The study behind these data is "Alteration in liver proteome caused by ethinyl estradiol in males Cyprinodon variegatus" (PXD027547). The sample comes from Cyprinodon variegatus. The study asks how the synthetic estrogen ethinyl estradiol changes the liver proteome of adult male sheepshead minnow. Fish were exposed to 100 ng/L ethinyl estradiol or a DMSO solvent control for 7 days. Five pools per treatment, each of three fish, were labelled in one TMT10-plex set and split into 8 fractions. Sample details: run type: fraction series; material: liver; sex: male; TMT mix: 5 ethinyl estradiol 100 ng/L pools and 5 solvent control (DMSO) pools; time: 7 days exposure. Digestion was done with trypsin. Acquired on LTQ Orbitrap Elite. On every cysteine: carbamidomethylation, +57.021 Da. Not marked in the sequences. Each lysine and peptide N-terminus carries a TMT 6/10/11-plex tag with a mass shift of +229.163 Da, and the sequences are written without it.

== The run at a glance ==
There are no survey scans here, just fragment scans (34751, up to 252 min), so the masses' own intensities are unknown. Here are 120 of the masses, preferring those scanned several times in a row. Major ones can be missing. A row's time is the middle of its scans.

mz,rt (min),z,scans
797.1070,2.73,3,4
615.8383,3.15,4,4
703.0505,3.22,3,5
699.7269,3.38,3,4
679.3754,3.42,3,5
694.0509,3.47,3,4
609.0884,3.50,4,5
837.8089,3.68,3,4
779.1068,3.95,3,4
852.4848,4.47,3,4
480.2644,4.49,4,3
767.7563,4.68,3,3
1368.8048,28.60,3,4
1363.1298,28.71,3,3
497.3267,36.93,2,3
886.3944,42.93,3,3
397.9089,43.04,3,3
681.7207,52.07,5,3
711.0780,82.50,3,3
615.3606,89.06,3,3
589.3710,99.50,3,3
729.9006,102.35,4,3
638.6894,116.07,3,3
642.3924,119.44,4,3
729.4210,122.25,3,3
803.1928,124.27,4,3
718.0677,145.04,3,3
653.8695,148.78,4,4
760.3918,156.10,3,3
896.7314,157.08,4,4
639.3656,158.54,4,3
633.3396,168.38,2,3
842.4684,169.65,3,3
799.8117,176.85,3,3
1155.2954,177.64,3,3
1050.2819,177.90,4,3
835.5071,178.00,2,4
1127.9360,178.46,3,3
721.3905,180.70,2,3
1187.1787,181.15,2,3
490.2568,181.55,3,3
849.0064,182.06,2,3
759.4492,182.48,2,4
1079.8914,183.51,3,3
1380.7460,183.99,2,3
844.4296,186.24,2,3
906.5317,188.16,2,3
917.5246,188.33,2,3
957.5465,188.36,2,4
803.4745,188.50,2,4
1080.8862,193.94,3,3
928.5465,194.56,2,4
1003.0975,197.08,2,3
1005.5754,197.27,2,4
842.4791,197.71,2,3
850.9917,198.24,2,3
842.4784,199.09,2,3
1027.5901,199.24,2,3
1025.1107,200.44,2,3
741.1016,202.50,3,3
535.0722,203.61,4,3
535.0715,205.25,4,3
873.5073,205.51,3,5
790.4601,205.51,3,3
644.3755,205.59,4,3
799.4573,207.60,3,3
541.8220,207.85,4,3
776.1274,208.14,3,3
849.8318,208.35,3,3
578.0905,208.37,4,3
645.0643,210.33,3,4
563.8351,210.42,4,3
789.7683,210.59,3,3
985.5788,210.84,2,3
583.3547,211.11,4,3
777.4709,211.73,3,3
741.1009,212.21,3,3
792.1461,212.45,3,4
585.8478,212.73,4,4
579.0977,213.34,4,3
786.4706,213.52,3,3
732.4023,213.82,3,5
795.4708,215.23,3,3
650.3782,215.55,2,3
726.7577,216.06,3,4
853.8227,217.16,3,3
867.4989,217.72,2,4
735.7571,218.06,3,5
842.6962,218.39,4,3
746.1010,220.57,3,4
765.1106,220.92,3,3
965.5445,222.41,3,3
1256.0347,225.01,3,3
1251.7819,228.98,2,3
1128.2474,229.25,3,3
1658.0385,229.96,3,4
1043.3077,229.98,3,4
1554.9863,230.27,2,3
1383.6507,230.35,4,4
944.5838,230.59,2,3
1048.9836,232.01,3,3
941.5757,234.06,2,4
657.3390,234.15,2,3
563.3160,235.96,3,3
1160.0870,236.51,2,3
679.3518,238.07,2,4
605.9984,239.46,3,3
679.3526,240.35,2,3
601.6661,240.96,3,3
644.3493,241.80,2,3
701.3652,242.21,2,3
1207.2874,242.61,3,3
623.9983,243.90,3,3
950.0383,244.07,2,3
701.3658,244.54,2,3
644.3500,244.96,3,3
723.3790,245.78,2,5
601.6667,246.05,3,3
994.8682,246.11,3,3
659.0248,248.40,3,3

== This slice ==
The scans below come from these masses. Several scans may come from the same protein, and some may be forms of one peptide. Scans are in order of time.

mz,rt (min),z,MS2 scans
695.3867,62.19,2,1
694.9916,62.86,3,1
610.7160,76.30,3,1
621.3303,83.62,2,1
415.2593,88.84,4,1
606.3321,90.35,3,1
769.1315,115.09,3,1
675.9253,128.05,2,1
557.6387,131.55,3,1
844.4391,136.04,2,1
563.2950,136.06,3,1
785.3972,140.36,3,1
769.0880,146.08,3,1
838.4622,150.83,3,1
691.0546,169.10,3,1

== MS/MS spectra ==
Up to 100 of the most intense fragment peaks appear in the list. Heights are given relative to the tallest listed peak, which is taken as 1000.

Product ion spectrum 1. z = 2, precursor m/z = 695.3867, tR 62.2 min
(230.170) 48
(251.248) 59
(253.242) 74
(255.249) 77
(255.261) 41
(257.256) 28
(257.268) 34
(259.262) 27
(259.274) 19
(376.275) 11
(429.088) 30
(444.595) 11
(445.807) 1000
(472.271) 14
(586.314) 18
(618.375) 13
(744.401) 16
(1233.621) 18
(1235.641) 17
Leading candidate: GGQNWQNK 0.70; something unlisted 0.30
From: Si:ch211-200p22.4 (A0A3Q2CSR4), if the peptide is right
Explained peaks: 230.170: intact tag; 376.275: y1; 472.271: b3; 586.314: b4; 618.375: y3

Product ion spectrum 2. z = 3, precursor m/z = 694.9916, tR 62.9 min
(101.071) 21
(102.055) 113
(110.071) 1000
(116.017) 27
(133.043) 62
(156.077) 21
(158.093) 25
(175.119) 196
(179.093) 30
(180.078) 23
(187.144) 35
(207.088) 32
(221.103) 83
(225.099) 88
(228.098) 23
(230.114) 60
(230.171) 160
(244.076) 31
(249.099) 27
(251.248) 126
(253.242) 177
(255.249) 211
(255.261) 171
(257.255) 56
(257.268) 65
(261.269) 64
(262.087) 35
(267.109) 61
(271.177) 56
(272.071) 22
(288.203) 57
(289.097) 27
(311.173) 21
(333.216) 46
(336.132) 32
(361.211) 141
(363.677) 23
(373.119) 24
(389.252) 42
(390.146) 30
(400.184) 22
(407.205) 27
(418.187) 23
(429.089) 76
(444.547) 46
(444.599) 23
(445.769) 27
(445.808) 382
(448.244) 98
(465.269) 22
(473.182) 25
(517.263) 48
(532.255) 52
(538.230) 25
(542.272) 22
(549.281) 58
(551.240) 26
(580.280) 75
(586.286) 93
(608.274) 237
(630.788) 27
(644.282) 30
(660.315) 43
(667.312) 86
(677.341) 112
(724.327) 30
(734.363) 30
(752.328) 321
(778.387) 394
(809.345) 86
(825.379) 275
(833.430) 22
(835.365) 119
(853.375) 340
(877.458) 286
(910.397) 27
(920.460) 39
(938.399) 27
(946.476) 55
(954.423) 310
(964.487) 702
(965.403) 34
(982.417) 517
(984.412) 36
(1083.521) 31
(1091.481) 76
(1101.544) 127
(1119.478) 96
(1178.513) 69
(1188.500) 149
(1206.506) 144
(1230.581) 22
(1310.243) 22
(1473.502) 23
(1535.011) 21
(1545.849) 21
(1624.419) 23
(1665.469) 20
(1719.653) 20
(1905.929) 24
Leading candidate: no peptide assigned

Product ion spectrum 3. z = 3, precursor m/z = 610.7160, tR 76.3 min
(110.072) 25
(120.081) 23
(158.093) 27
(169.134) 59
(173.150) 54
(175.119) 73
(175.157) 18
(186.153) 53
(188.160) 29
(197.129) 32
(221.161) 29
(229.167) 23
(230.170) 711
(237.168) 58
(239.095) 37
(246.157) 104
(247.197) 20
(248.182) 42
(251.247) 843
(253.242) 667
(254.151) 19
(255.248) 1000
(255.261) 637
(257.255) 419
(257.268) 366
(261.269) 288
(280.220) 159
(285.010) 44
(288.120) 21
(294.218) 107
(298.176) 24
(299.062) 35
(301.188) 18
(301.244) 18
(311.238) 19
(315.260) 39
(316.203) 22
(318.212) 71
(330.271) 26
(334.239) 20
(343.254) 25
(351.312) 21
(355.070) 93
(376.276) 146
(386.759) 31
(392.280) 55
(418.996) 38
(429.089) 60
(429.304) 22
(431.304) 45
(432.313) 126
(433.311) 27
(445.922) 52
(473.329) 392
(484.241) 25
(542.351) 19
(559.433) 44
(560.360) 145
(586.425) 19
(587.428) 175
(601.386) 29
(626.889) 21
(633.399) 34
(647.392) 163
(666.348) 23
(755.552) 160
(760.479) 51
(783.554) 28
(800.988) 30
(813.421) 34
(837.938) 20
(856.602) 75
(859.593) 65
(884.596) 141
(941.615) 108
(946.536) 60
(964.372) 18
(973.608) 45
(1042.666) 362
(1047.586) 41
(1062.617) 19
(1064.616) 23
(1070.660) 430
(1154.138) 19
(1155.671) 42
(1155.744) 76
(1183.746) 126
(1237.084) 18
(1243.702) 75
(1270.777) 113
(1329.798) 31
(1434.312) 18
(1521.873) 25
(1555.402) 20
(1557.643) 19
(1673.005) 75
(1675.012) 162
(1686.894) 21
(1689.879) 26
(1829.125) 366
Leading candidate: KPVTGELSSPK 0.99
From: Mannosyl-oligosaccharide glucosidase (A0A3Q2GA17)
Explained peaks: 230.170: intact tag; 237.168: y2++; 288.120: TGE internal; 294.218: b1++; 298.176: PVT internal; 376.276: y1; 392.280: b3++; 473.329: y2; 484.241: PVTGE internal; 542.351: y3-H2O; 559.433: a1; 560.360: y3; 587.428: b1; 626.889: b8-H2O++; 647.392: y4; 755.552: a3; 760.479: y5; 783.554: b3; 856.602: a4; 884.596: b4; 941.615: b5; 946.536: y7; 1042.666: a6; 1047.586: y8; 1070.660: b6; 1155.744: a7; 1183.746: b7; 1243.702: y10; 1270.777: b8

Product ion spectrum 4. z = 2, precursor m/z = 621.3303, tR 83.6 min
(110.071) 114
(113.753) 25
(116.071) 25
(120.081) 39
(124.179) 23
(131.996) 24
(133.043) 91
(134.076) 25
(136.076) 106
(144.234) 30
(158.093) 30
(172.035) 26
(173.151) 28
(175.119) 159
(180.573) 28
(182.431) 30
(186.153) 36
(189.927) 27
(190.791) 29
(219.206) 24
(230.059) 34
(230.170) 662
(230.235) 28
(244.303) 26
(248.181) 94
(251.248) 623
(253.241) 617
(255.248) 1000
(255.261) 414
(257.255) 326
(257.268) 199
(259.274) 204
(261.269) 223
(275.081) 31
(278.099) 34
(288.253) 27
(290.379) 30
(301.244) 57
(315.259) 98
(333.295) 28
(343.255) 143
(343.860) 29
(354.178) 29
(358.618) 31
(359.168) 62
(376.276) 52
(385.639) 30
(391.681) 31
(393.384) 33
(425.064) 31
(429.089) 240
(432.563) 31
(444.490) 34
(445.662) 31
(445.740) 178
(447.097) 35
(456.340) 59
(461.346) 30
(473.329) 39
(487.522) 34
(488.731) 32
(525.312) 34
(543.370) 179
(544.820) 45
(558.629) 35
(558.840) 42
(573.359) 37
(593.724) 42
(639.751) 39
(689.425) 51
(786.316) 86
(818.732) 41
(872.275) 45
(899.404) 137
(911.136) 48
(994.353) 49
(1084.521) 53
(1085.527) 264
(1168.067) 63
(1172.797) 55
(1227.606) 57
Leading candidate: unidentified

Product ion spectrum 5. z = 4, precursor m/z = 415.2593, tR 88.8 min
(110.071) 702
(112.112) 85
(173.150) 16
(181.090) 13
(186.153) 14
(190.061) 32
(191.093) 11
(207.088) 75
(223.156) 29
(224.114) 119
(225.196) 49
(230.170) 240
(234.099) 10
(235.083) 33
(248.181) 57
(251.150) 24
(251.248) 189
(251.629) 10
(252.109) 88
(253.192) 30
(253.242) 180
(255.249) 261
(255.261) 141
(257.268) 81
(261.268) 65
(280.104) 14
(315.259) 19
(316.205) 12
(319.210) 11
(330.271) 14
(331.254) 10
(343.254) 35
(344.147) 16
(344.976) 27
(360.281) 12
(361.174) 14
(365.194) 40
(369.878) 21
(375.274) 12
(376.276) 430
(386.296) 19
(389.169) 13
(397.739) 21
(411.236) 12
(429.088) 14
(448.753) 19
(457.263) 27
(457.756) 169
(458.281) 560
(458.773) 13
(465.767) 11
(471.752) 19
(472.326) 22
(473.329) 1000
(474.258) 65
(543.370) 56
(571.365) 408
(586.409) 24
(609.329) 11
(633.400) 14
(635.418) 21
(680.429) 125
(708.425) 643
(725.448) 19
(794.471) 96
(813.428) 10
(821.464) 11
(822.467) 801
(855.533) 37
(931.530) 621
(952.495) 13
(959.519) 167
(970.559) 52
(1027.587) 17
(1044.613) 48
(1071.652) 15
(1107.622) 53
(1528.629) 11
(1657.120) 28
Leading candidate: IDIHNHILPK 0.99
From: 2-amino-3-carboxymuconate-6-semialdehyde decarboxylase (A0A3Q2EHB3)
Explained peaks: 110.071: immonium H; 223.156: IH-CO internal; 224.114: HN-CO internal; 230.170: intact tag; 251.150: IH internal; 252.109: HN internal; 315.259: a1; 343.254: b1; 365.194: IHN internal; 376.276: y1; 389.169: HNH internal; 458.281: b2; 471.752: b6-NH3++; 473.329: y2; 543.370: a3; 571.365: b3; 586.409: y3; 680.429: a4; 708.425: b4; 794.471: a5; 822.467: b5; 931.530: a6; 959.519: b6

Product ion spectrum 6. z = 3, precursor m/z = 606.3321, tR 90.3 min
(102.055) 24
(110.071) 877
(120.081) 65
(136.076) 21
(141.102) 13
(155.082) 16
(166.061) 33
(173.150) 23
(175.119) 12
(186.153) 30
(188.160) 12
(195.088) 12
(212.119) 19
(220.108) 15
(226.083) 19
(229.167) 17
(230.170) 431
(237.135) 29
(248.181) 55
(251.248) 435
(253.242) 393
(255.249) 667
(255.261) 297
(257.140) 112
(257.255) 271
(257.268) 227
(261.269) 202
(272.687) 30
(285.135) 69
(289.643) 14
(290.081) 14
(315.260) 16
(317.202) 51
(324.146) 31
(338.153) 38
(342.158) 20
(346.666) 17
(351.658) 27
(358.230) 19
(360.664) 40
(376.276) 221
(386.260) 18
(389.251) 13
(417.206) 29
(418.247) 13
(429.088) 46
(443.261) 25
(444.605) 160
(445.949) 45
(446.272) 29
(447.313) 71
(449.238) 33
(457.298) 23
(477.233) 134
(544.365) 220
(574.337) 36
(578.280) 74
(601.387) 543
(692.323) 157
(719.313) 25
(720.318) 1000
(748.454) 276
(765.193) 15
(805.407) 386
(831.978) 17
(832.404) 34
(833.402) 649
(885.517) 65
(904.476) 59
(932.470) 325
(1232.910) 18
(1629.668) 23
Leading candidate: SCENLVHFGPAK 0.99
From: Aminoacyl tRNA synthetase complex interacting multifunctional protein 2 (A0A3Q2FVV9)
Explained peaks: 102.055: immonium E; 110.071: immonium H; 120.081: immonium F; 155.082: GP internal; 230.170: intact tag; 237.135: VH internal; 257.140: HF-CO internal; 272.687: y3++; 285.135: HF internal; 290.081: CE internal; 317.202: b1; 342.158: HFG internal; 376.276: y1; 443.261: y6++; 447.313: y2; 449.238: a2; 477.233: b2; 544.365: y3; 578.280: a3; 601.387: y4; 692.323: a4; 720.318: b4; 748.454: y5; 805.407: a5; 833.402: b5; 885.517: y6; 904.476: a6; 932.470: b6

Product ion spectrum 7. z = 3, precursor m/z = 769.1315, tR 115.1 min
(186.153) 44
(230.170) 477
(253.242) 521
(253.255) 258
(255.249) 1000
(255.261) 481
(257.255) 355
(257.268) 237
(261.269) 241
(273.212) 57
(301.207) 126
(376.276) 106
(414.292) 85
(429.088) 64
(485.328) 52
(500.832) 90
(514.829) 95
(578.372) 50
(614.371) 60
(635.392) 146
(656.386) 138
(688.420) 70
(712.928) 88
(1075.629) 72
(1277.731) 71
Leading candidate: ALAEGKPGELFVGTTK 0.99
From: EMAP like 2 (A0A3Q2D147)
Explained peaks: 230.170: intact tag; 273.212: a1; 301.207: b1; 376.276: y1; 414.292: b2; 485.328: b3; 514.829: b6++; 578.372: y3; 614.371: b4; 635.392: y4; 656.386: b9++; 712.928: b10++; 1277.731: y10

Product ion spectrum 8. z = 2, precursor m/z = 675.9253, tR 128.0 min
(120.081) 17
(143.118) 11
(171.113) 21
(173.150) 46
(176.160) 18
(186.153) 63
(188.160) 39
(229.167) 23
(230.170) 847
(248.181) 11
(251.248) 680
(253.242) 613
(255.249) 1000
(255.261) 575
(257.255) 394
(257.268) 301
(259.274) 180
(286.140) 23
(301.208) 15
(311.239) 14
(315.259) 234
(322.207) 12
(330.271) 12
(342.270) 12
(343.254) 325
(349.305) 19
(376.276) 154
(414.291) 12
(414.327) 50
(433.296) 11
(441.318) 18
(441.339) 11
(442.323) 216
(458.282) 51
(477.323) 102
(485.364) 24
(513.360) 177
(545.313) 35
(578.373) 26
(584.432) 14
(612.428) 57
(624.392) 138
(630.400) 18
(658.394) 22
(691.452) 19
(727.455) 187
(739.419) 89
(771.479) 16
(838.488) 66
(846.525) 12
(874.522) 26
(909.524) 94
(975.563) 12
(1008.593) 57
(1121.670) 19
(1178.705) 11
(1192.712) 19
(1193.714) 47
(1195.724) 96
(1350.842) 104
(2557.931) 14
Leading candidate: LVAVDFTK 0.99
From: Si:ch211-200p22.4 (A0A3Q2CSR4)
Explained peaks: 120.081: immonium F; 230.170: intact tag; 286.140: AVD internal; 315.259: a1; 343.254: b1; 376.276: y1; 414.327: a2; 442.323: b2; 477.323: y2; 485.364: a3; 513.360: b3; 584.432: a4; 612.428: b4; 624.392: y3; 727.455: b5; 739.419: y4; 838.488: y5; 846.525: a6; 874.522: b6; 909.524: y6; 975.563: b7; 1008.593: y7; 1350.842: precursor
Likely also present: LDSILTTK (2+, m/z 674.93): 458.282: b2; 545.313: b3; 578.373: y3; 658.394: b4; 691.452: y4; 771.479: b5

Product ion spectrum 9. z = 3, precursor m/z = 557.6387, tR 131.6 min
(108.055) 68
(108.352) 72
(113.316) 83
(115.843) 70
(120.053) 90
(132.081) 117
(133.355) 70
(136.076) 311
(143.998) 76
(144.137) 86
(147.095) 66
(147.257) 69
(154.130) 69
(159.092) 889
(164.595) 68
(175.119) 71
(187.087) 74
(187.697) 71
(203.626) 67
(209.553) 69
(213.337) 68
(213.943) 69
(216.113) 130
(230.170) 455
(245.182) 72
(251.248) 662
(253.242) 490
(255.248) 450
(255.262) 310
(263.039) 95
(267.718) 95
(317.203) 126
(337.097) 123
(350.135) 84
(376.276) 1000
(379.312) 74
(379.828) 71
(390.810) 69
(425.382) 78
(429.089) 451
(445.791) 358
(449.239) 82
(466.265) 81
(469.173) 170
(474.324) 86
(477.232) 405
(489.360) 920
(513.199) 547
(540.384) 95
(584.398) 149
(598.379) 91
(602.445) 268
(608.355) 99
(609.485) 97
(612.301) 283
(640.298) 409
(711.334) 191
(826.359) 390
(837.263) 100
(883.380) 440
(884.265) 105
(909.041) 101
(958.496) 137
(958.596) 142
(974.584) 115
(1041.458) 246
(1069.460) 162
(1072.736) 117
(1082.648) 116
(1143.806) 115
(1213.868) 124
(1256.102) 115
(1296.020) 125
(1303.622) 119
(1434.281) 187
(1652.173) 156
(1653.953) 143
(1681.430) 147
Leading candidate: SCYADGWLIK 0.99
From: Glycine cleavage system H protein, mitochondrial (A0A3Q2EEB1)
Explained peaks: 136.076: immonium Y; 159.092: immonium W; 230.170: intact tag; 245.182: y2++; 317.203: b1; 350.135: YAD internal; 376.276: y1; 449.239: a2; 477.232: b2; 489.360: y2; 602.445: y3; 612.301: a3; 640.298: b3; 711.334: b4; 826.359: b5; 883.380: b6; 1069.460: b7

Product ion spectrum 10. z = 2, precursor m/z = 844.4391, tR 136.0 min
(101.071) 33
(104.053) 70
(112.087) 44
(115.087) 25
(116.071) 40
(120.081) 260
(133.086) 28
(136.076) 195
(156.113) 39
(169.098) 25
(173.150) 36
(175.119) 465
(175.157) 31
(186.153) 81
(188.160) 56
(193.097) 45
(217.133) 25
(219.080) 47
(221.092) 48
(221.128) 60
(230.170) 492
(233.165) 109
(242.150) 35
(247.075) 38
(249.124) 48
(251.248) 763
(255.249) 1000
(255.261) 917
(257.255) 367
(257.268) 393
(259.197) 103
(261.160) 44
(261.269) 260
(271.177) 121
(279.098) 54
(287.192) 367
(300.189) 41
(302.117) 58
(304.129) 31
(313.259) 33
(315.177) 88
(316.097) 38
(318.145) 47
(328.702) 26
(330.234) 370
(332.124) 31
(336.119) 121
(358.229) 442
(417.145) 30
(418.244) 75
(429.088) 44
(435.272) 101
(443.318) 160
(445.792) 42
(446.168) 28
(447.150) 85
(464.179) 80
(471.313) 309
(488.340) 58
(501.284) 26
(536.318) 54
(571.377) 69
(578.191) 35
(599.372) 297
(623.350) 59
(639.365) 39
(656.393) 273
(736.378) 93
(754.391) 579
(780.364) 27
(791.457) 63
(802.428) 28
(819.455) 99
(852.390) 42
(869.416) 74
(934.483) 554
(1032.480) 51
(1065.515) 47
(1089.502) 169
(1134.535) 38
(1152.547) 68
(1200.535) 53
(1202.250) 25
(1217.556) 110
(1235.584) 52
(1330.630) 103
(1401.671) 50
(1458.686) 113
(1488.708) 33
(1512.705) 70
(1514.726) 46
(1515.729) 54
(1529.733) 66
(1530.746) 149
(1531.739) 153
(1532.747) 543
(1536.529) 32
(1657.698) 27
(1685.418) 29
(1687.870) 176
Leading candidate: GALQGYDMSTFIR 0.99
From: Si:ch211-200p22.4 (A0A3Q2CSR4)
Explained peaks: 101.071: immonium Q; 104.053: immonium M; 112.087: immonium R-NH3; 120.081: immonium F; 136.076: immonium Y; 175.119: y1; 193.097: GY-CO internal; 219.080: MS internal; 221.092: GY internal; 221.128: TF-CO internal; 230.170: intact tag; 233.165: FI-CO internal; 242.150: LQ internal; 247.075: DM internal; 249.124: TF internal; 259.197: a1; 261.160: FI internal; 271.177: y2-NH3; 279.098: YD internal; 287.192: b1; 330.234: a2; 336.119: GYD internal; 358.229: b2; 418.244: y3-NH3; 435.272: y3; 443.318: a3; 464.179: QGYD internal; 471.313: b3; 536.318: y4; 571.377: a4; 599.372: b4; 623.350: y5; 639.365: b5-NH3; 656.393: b5; 736.378: y6-H2O; 754.391: y6; 791.457: a6; 802.428: b6-NH3; 819.455: b6; 852.390: y7-NH3; 869.416: y7; 934.483: b7; 1032.480: y8; 1065.515: b8; 1089.502: y9; 1134.535: b9-H2O; 1152.547: b9; 1200.535: y10-NH3; 1217.556: y10; 1235.584: b10-H2O; 1401.671: y12; 1687.870: precursor

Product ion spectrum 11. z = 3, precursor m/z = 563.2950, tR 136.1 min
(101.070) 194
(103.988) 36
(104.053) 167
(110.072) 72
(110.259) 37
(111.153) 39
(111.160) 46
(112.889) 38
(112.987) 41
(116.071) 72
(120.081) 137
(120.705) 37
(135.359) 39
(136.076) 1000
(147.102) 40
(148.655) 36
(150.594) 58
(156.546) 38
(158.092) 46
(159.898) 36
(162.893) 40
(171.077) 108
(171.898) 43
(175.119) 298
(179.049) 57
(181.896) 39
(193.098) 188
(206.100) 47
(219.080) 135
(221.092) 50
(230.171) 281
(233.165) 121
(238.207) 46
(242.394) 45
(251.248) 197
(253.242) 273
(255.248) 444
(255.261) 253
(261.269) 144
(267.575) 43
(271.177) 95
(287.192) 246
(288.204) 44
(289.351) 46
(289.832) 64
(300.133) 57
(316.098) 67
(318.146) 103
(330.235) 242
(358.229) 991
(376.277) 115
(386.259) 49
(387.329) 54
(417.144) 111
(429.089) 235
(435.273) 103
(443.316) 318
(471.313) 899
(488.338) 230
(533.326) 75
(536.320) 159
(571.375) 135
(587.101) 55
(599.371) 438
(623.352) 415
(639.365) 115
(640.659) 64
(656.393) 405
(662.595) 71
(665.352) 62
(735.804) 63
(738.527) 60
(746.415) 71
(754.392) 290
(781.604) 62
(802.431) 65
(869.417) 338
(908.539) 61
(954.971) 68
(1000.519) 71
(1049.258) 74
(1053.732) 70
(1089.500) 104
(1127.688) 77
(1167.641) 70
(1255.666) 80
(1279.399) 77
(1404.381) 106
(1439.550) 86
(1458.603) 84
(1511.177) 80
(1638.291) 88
The same neutral mass as scan 10, at another charge and at about the same time. Recurring here: scan 10's b5, y1, y3, y4, y5, y6, y7 and y9.
Leading candidate: GALQGYDMSTFIR 0.99
From: Si:ch211-200p22.4 (A0A3Q2CSR4)
Explained peaks: 101.070: immonium Q; 104.053: immonium M; 120.081: immonium F; 136.076: immonium Y; 158.092: y1-NH3; 175.119: y1; 193.098: GY-CO internal; 219.080: MS internal; 221.092: GY internal; 230.171: intact tag; 271.177: y2-NH3; 287.192: b1; 288.204: y2; 330.235: a2; 358.229: b2; 435.273: y3; 443.316: a3; 471.313: b3; 536.320: y4; 571.375: a4; 599.371: b4; 623.352: y5; 639.365: b5-NH3; 656.393: b5; 754.392: y6; 802.431: b6-NH3; 869.417: y7; 1089.500: y9

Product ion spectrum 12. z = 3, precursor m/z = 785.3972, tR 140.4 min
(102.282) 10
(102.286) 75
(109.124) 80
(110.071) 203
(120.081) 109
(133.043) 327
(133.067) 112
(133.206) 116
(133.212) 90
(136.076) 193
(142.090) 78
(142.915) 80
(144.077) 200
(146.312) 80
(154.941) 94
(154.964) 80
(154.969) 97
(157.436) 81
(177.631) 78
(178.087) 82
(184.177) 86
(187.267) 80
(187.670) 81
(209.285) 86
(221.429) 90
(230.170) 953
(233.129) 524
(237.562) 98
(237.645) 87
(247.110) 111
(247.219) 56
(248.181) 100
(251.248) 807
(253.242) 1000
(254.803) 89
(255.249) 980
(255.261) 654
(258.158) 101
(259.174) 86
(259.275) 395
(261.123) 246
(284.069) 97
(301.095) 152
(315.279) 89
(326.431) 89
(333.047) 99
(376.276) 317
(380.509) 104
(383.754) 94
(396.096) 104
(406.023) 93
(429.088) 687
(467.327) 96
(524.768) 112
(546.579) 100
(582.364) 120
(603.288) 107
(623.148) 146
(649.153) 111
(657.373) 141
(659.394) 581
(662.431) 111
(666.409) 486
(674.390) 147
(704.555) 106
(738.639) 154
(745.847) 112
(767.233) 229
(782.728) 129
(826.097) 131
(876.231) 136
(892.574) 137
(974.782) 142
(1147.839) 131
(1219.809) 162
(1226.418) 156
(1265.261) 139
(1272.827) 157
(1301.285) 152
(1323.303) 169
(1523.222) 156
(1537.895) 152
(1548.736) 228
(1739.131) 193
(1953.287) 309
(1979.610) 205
Leading candidate: no reliable match

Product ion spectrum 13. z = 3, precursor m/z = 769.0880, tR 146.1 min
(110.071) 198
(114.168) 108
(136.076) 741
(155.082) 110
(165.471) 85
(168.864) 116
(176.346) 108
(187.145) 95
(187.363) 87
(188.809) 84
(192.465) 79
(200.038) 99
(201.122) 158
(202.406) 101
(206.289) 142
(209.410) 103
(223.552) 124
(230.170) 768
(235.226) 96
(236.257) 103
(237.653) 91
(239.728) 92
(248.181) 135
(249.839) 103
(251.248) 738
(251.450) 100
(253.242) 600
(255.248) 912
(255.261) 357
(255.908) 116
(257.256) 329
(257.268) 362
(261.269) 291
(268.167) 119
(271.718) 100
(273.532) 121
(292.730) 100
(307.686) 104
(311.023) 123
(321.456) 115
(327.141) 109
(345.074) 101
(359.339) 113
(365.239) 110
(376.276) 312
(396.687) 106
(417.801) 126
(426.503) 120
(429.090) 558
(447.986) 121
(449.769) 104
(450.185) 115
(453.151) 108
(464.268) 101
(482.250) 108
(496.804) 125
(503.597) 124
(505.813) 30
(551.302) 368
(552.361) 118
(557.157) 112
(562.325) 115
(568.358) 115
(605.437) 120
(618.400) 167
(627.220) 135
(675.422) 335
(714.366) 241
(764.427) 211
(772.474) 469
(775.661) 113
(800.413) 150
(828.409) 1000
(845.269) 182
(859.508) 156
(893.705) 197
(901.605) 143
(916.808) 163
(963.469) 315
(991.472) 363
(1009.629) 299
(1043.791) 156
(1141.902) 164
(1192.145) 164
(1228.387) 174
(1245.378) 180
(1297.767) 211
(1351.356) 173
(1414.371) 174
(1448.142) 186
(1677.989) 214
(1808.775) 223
Leading candidate: YASYNYLQTLSPGLEK 0.99
From: Mannosyl-oligosaccharide glucosidase (A0A3Q2GA17)
Explained peaks: 136.076: immonium Y; 230.170: intact tag; 268.167: PGL internal; 365.239: a1; 376.276: y1; 464.268: b2; 551.302: b3; 618.400: y3; 675.422: y4; 714.366: b4; 772.474: y5; 800.413: a5; 828.409: b5; 859.508: y6; 991.472: b6; 1297.767: y10-NH3

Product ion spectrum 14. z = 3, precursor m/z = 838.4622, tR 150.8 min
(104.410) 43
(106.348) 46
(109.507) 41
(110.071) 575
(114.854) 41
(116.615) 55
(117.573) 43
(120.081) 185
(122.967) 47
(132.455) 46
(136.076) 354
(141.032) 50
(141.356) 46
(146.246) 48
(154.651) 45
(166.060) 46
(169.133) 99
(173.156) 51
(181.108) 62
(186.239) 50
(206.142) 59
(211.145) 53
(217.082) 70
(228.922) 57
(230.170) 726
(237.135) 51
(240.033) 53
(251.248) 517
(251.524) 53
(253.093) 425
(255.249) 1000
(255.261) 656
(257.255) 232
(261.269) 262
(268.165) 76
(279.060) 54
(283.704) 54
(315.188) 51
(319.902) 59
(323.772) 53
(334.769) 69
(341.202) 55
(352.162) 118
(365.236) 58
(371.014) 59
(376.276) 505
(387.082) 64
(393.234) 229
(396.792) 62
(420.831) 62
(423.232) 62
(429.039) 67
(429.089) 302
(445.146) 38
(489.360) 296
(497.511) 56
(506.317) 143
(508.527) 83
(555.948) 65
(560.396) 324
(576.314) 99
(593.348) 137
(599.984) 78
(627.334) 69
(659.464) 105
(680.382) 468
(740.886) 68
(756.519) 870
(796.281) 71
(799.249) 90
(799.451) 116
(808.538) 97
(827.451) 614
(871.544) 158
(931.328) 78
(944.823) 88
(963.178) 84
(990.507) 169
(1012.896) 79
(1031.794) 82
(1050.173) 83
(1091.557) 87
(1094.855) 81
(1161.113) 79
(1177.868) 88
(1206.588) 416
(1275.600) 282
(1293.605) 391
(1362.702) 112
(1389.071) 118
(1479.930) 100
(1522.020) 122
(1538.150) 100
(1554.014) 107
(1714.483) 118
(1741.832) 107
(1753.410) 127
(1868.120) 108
Leading candidate: YLSSFYTDSLVHDPVALK 0.99
From: 2-amino-3-carboxymuconate-6-semialdehyde decarboxylase (A0A3Q2EHB3)
Explained peaks: 110.071: immonium H; 120.081: immonium F; 136.076: immonium Y; 217.082: TD internal; 230.170: intact tag; 237.135: VH internal; 253.093: HD internal; 268.165: PVA internal; 352.162: VHD internal; 365.236: a1; 376.276: y1; 393.234: b1; 489.360: y2; 506.317: b2; 560.396: y3; 593.348: b3; 659.464: y4; 680.382: b4; 756.519: y5; 799.451: a5; 827.451: b5; 871.544: y6; 990.507: b6; 1091.557: b7; 1206.588: b8; 1275.600: b9-H2O; 1293.605: b9

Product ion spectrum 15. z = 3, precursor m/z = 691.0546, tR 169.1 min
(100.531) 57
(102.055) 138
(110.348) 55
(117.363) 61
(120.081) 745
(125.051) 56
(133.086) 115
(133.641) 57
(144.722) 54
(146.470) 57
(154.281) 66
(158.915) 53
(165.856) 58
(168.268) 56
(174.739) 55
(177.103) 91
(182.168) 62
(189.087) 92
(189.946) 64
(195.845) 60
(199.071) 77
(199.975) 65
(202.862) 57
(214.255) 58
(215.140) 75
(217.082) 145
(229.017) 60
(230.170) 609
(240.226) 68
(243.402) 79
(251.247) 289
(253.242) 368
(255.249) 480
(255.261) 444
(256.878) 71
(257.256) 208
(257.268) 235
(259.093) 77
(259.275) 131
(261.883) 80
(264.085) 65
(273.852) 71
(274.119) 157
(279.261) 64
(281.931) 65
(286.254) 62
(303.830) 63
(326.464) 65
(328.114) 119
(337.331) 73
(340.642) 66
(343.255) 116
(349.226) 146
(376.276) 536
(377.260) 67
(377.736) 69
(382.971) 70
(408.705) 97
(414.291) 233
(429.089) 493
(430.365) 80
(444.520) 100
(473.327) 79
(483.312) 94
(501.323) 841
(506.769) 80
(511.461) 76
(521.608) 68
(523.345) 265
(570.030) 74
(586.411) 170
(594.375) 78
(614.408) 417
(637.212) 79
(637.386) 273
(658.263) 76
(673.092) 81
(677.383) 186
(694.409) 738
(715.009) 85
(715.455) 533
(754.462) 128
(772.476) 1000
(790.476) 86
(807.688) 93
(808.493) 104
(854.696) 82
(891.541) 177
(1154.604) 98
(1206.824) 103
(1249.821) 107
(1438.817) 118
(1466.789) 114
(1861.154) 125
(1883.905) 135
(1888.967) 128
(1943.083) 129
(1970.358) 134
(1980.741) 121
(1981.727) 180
Leading candidate: LASITGFSEELGNFK 0.99
From: Mannosyl-oligosaccharide glucosidase (A0A3Q2GA17)
Explained peaks: 102.055: immonium E; 120.081: immonium F; 230.170: intact tag; 343.255: b1; 376.276: y1; 414.291: b2; 473.327: a3; 483.312: b3-H2O; 501.323: b3; 523.345: y2; 586.411: a4; 614.408: b4; 637.386: y3; 677.383: y4-NH3; 694.409: y4; 715.455: b5; 754.462: b6-H2O; 772.476: b6

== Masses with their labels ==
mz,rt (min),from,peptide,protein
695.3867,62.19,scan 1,GGQNWQNK (uncertain),"Si:ch211-200p22.4 (A0A3Q2CSR4), if the peptide is right"
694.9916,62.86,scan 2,unknown,-
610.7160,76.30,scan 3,KPVTGELSSPK,Mannosyl-oligosaccharide glucosidase (A0A3Q2GA17)
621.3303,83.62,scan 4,unknown,-
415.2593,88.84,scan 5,IDIHNHILPK,2-amino-3-carboxymuconate-6-semialdehyde decarboxylase (A0A3Q2EHB3)
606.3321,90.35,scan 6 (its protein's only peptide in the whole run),SCENLVHFGPAK,Aminoacyl tRNA synthetase complex interacting multifunctional protein 2 (A0A3Q2FVV9) (rests on one peptide)
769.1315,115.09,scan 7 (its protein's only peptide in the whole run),ALAEGKPGELFVGTTK,EMAP like 2 (A0A3Q2D147) (rests on one peptide)
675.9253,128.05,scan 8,LVAVDFTK,Si:ch211-200p22.4 (A0A3Q2CSR4)
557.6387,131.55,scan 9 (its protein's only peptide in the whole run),SCYADGWLIK,"Glycine cleavage system H protein, mitochondrial (A0A3Q2EEB1) (rests on one peptide)"
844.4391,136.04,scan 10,GALQGYDMSTFIR,Si:ch211-200p22.4 (A0A3Q2CSR4)
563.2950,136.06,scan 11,GALQGYDMSTFIR,Si:ch211-200p22.4 (A0A3Q2CSR4)
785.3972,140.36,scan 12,unknown,-
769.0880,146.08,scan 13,YASYNYLQTLSPGLEK,Mannosyl-oligosaccharide glucosidase (A0A3Q2GA17)
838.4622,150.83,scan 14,YLSSFYTDSLVHDPVALK,2-amino-3-carboxymuconate-6-semialdehyde decarboxylase (A0A3Q2EHB3)
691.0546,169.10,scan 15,LASITGFSEELGNFK,Mannosyl-oligosaccharide glucosidase (A0A3Q2GA17)

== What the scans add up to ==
- Scans 3, 13 and 15: 3 peptides of Mannosyl-oligosaccharide glucosidase (A0A3Q2GA17). These scans cover residues 224-238 and 243-269 of its 845 residues.
- Scans 5 and 14: 2 peptides of 2-amino-3-carboxymuconate-6-semialdehyde decarboxylase (A0A3Q2EHB3). These scans cover residues 3-12 and 258-275 of its 336 residues.
- Scans 8, 10 and 11: 2 peptides of Si:ch211-200p22.4 (A0A3Q2CSR4). These scans cover residues 77-89 and 104-111 of its 546 residues. Scan 1 may belong here too.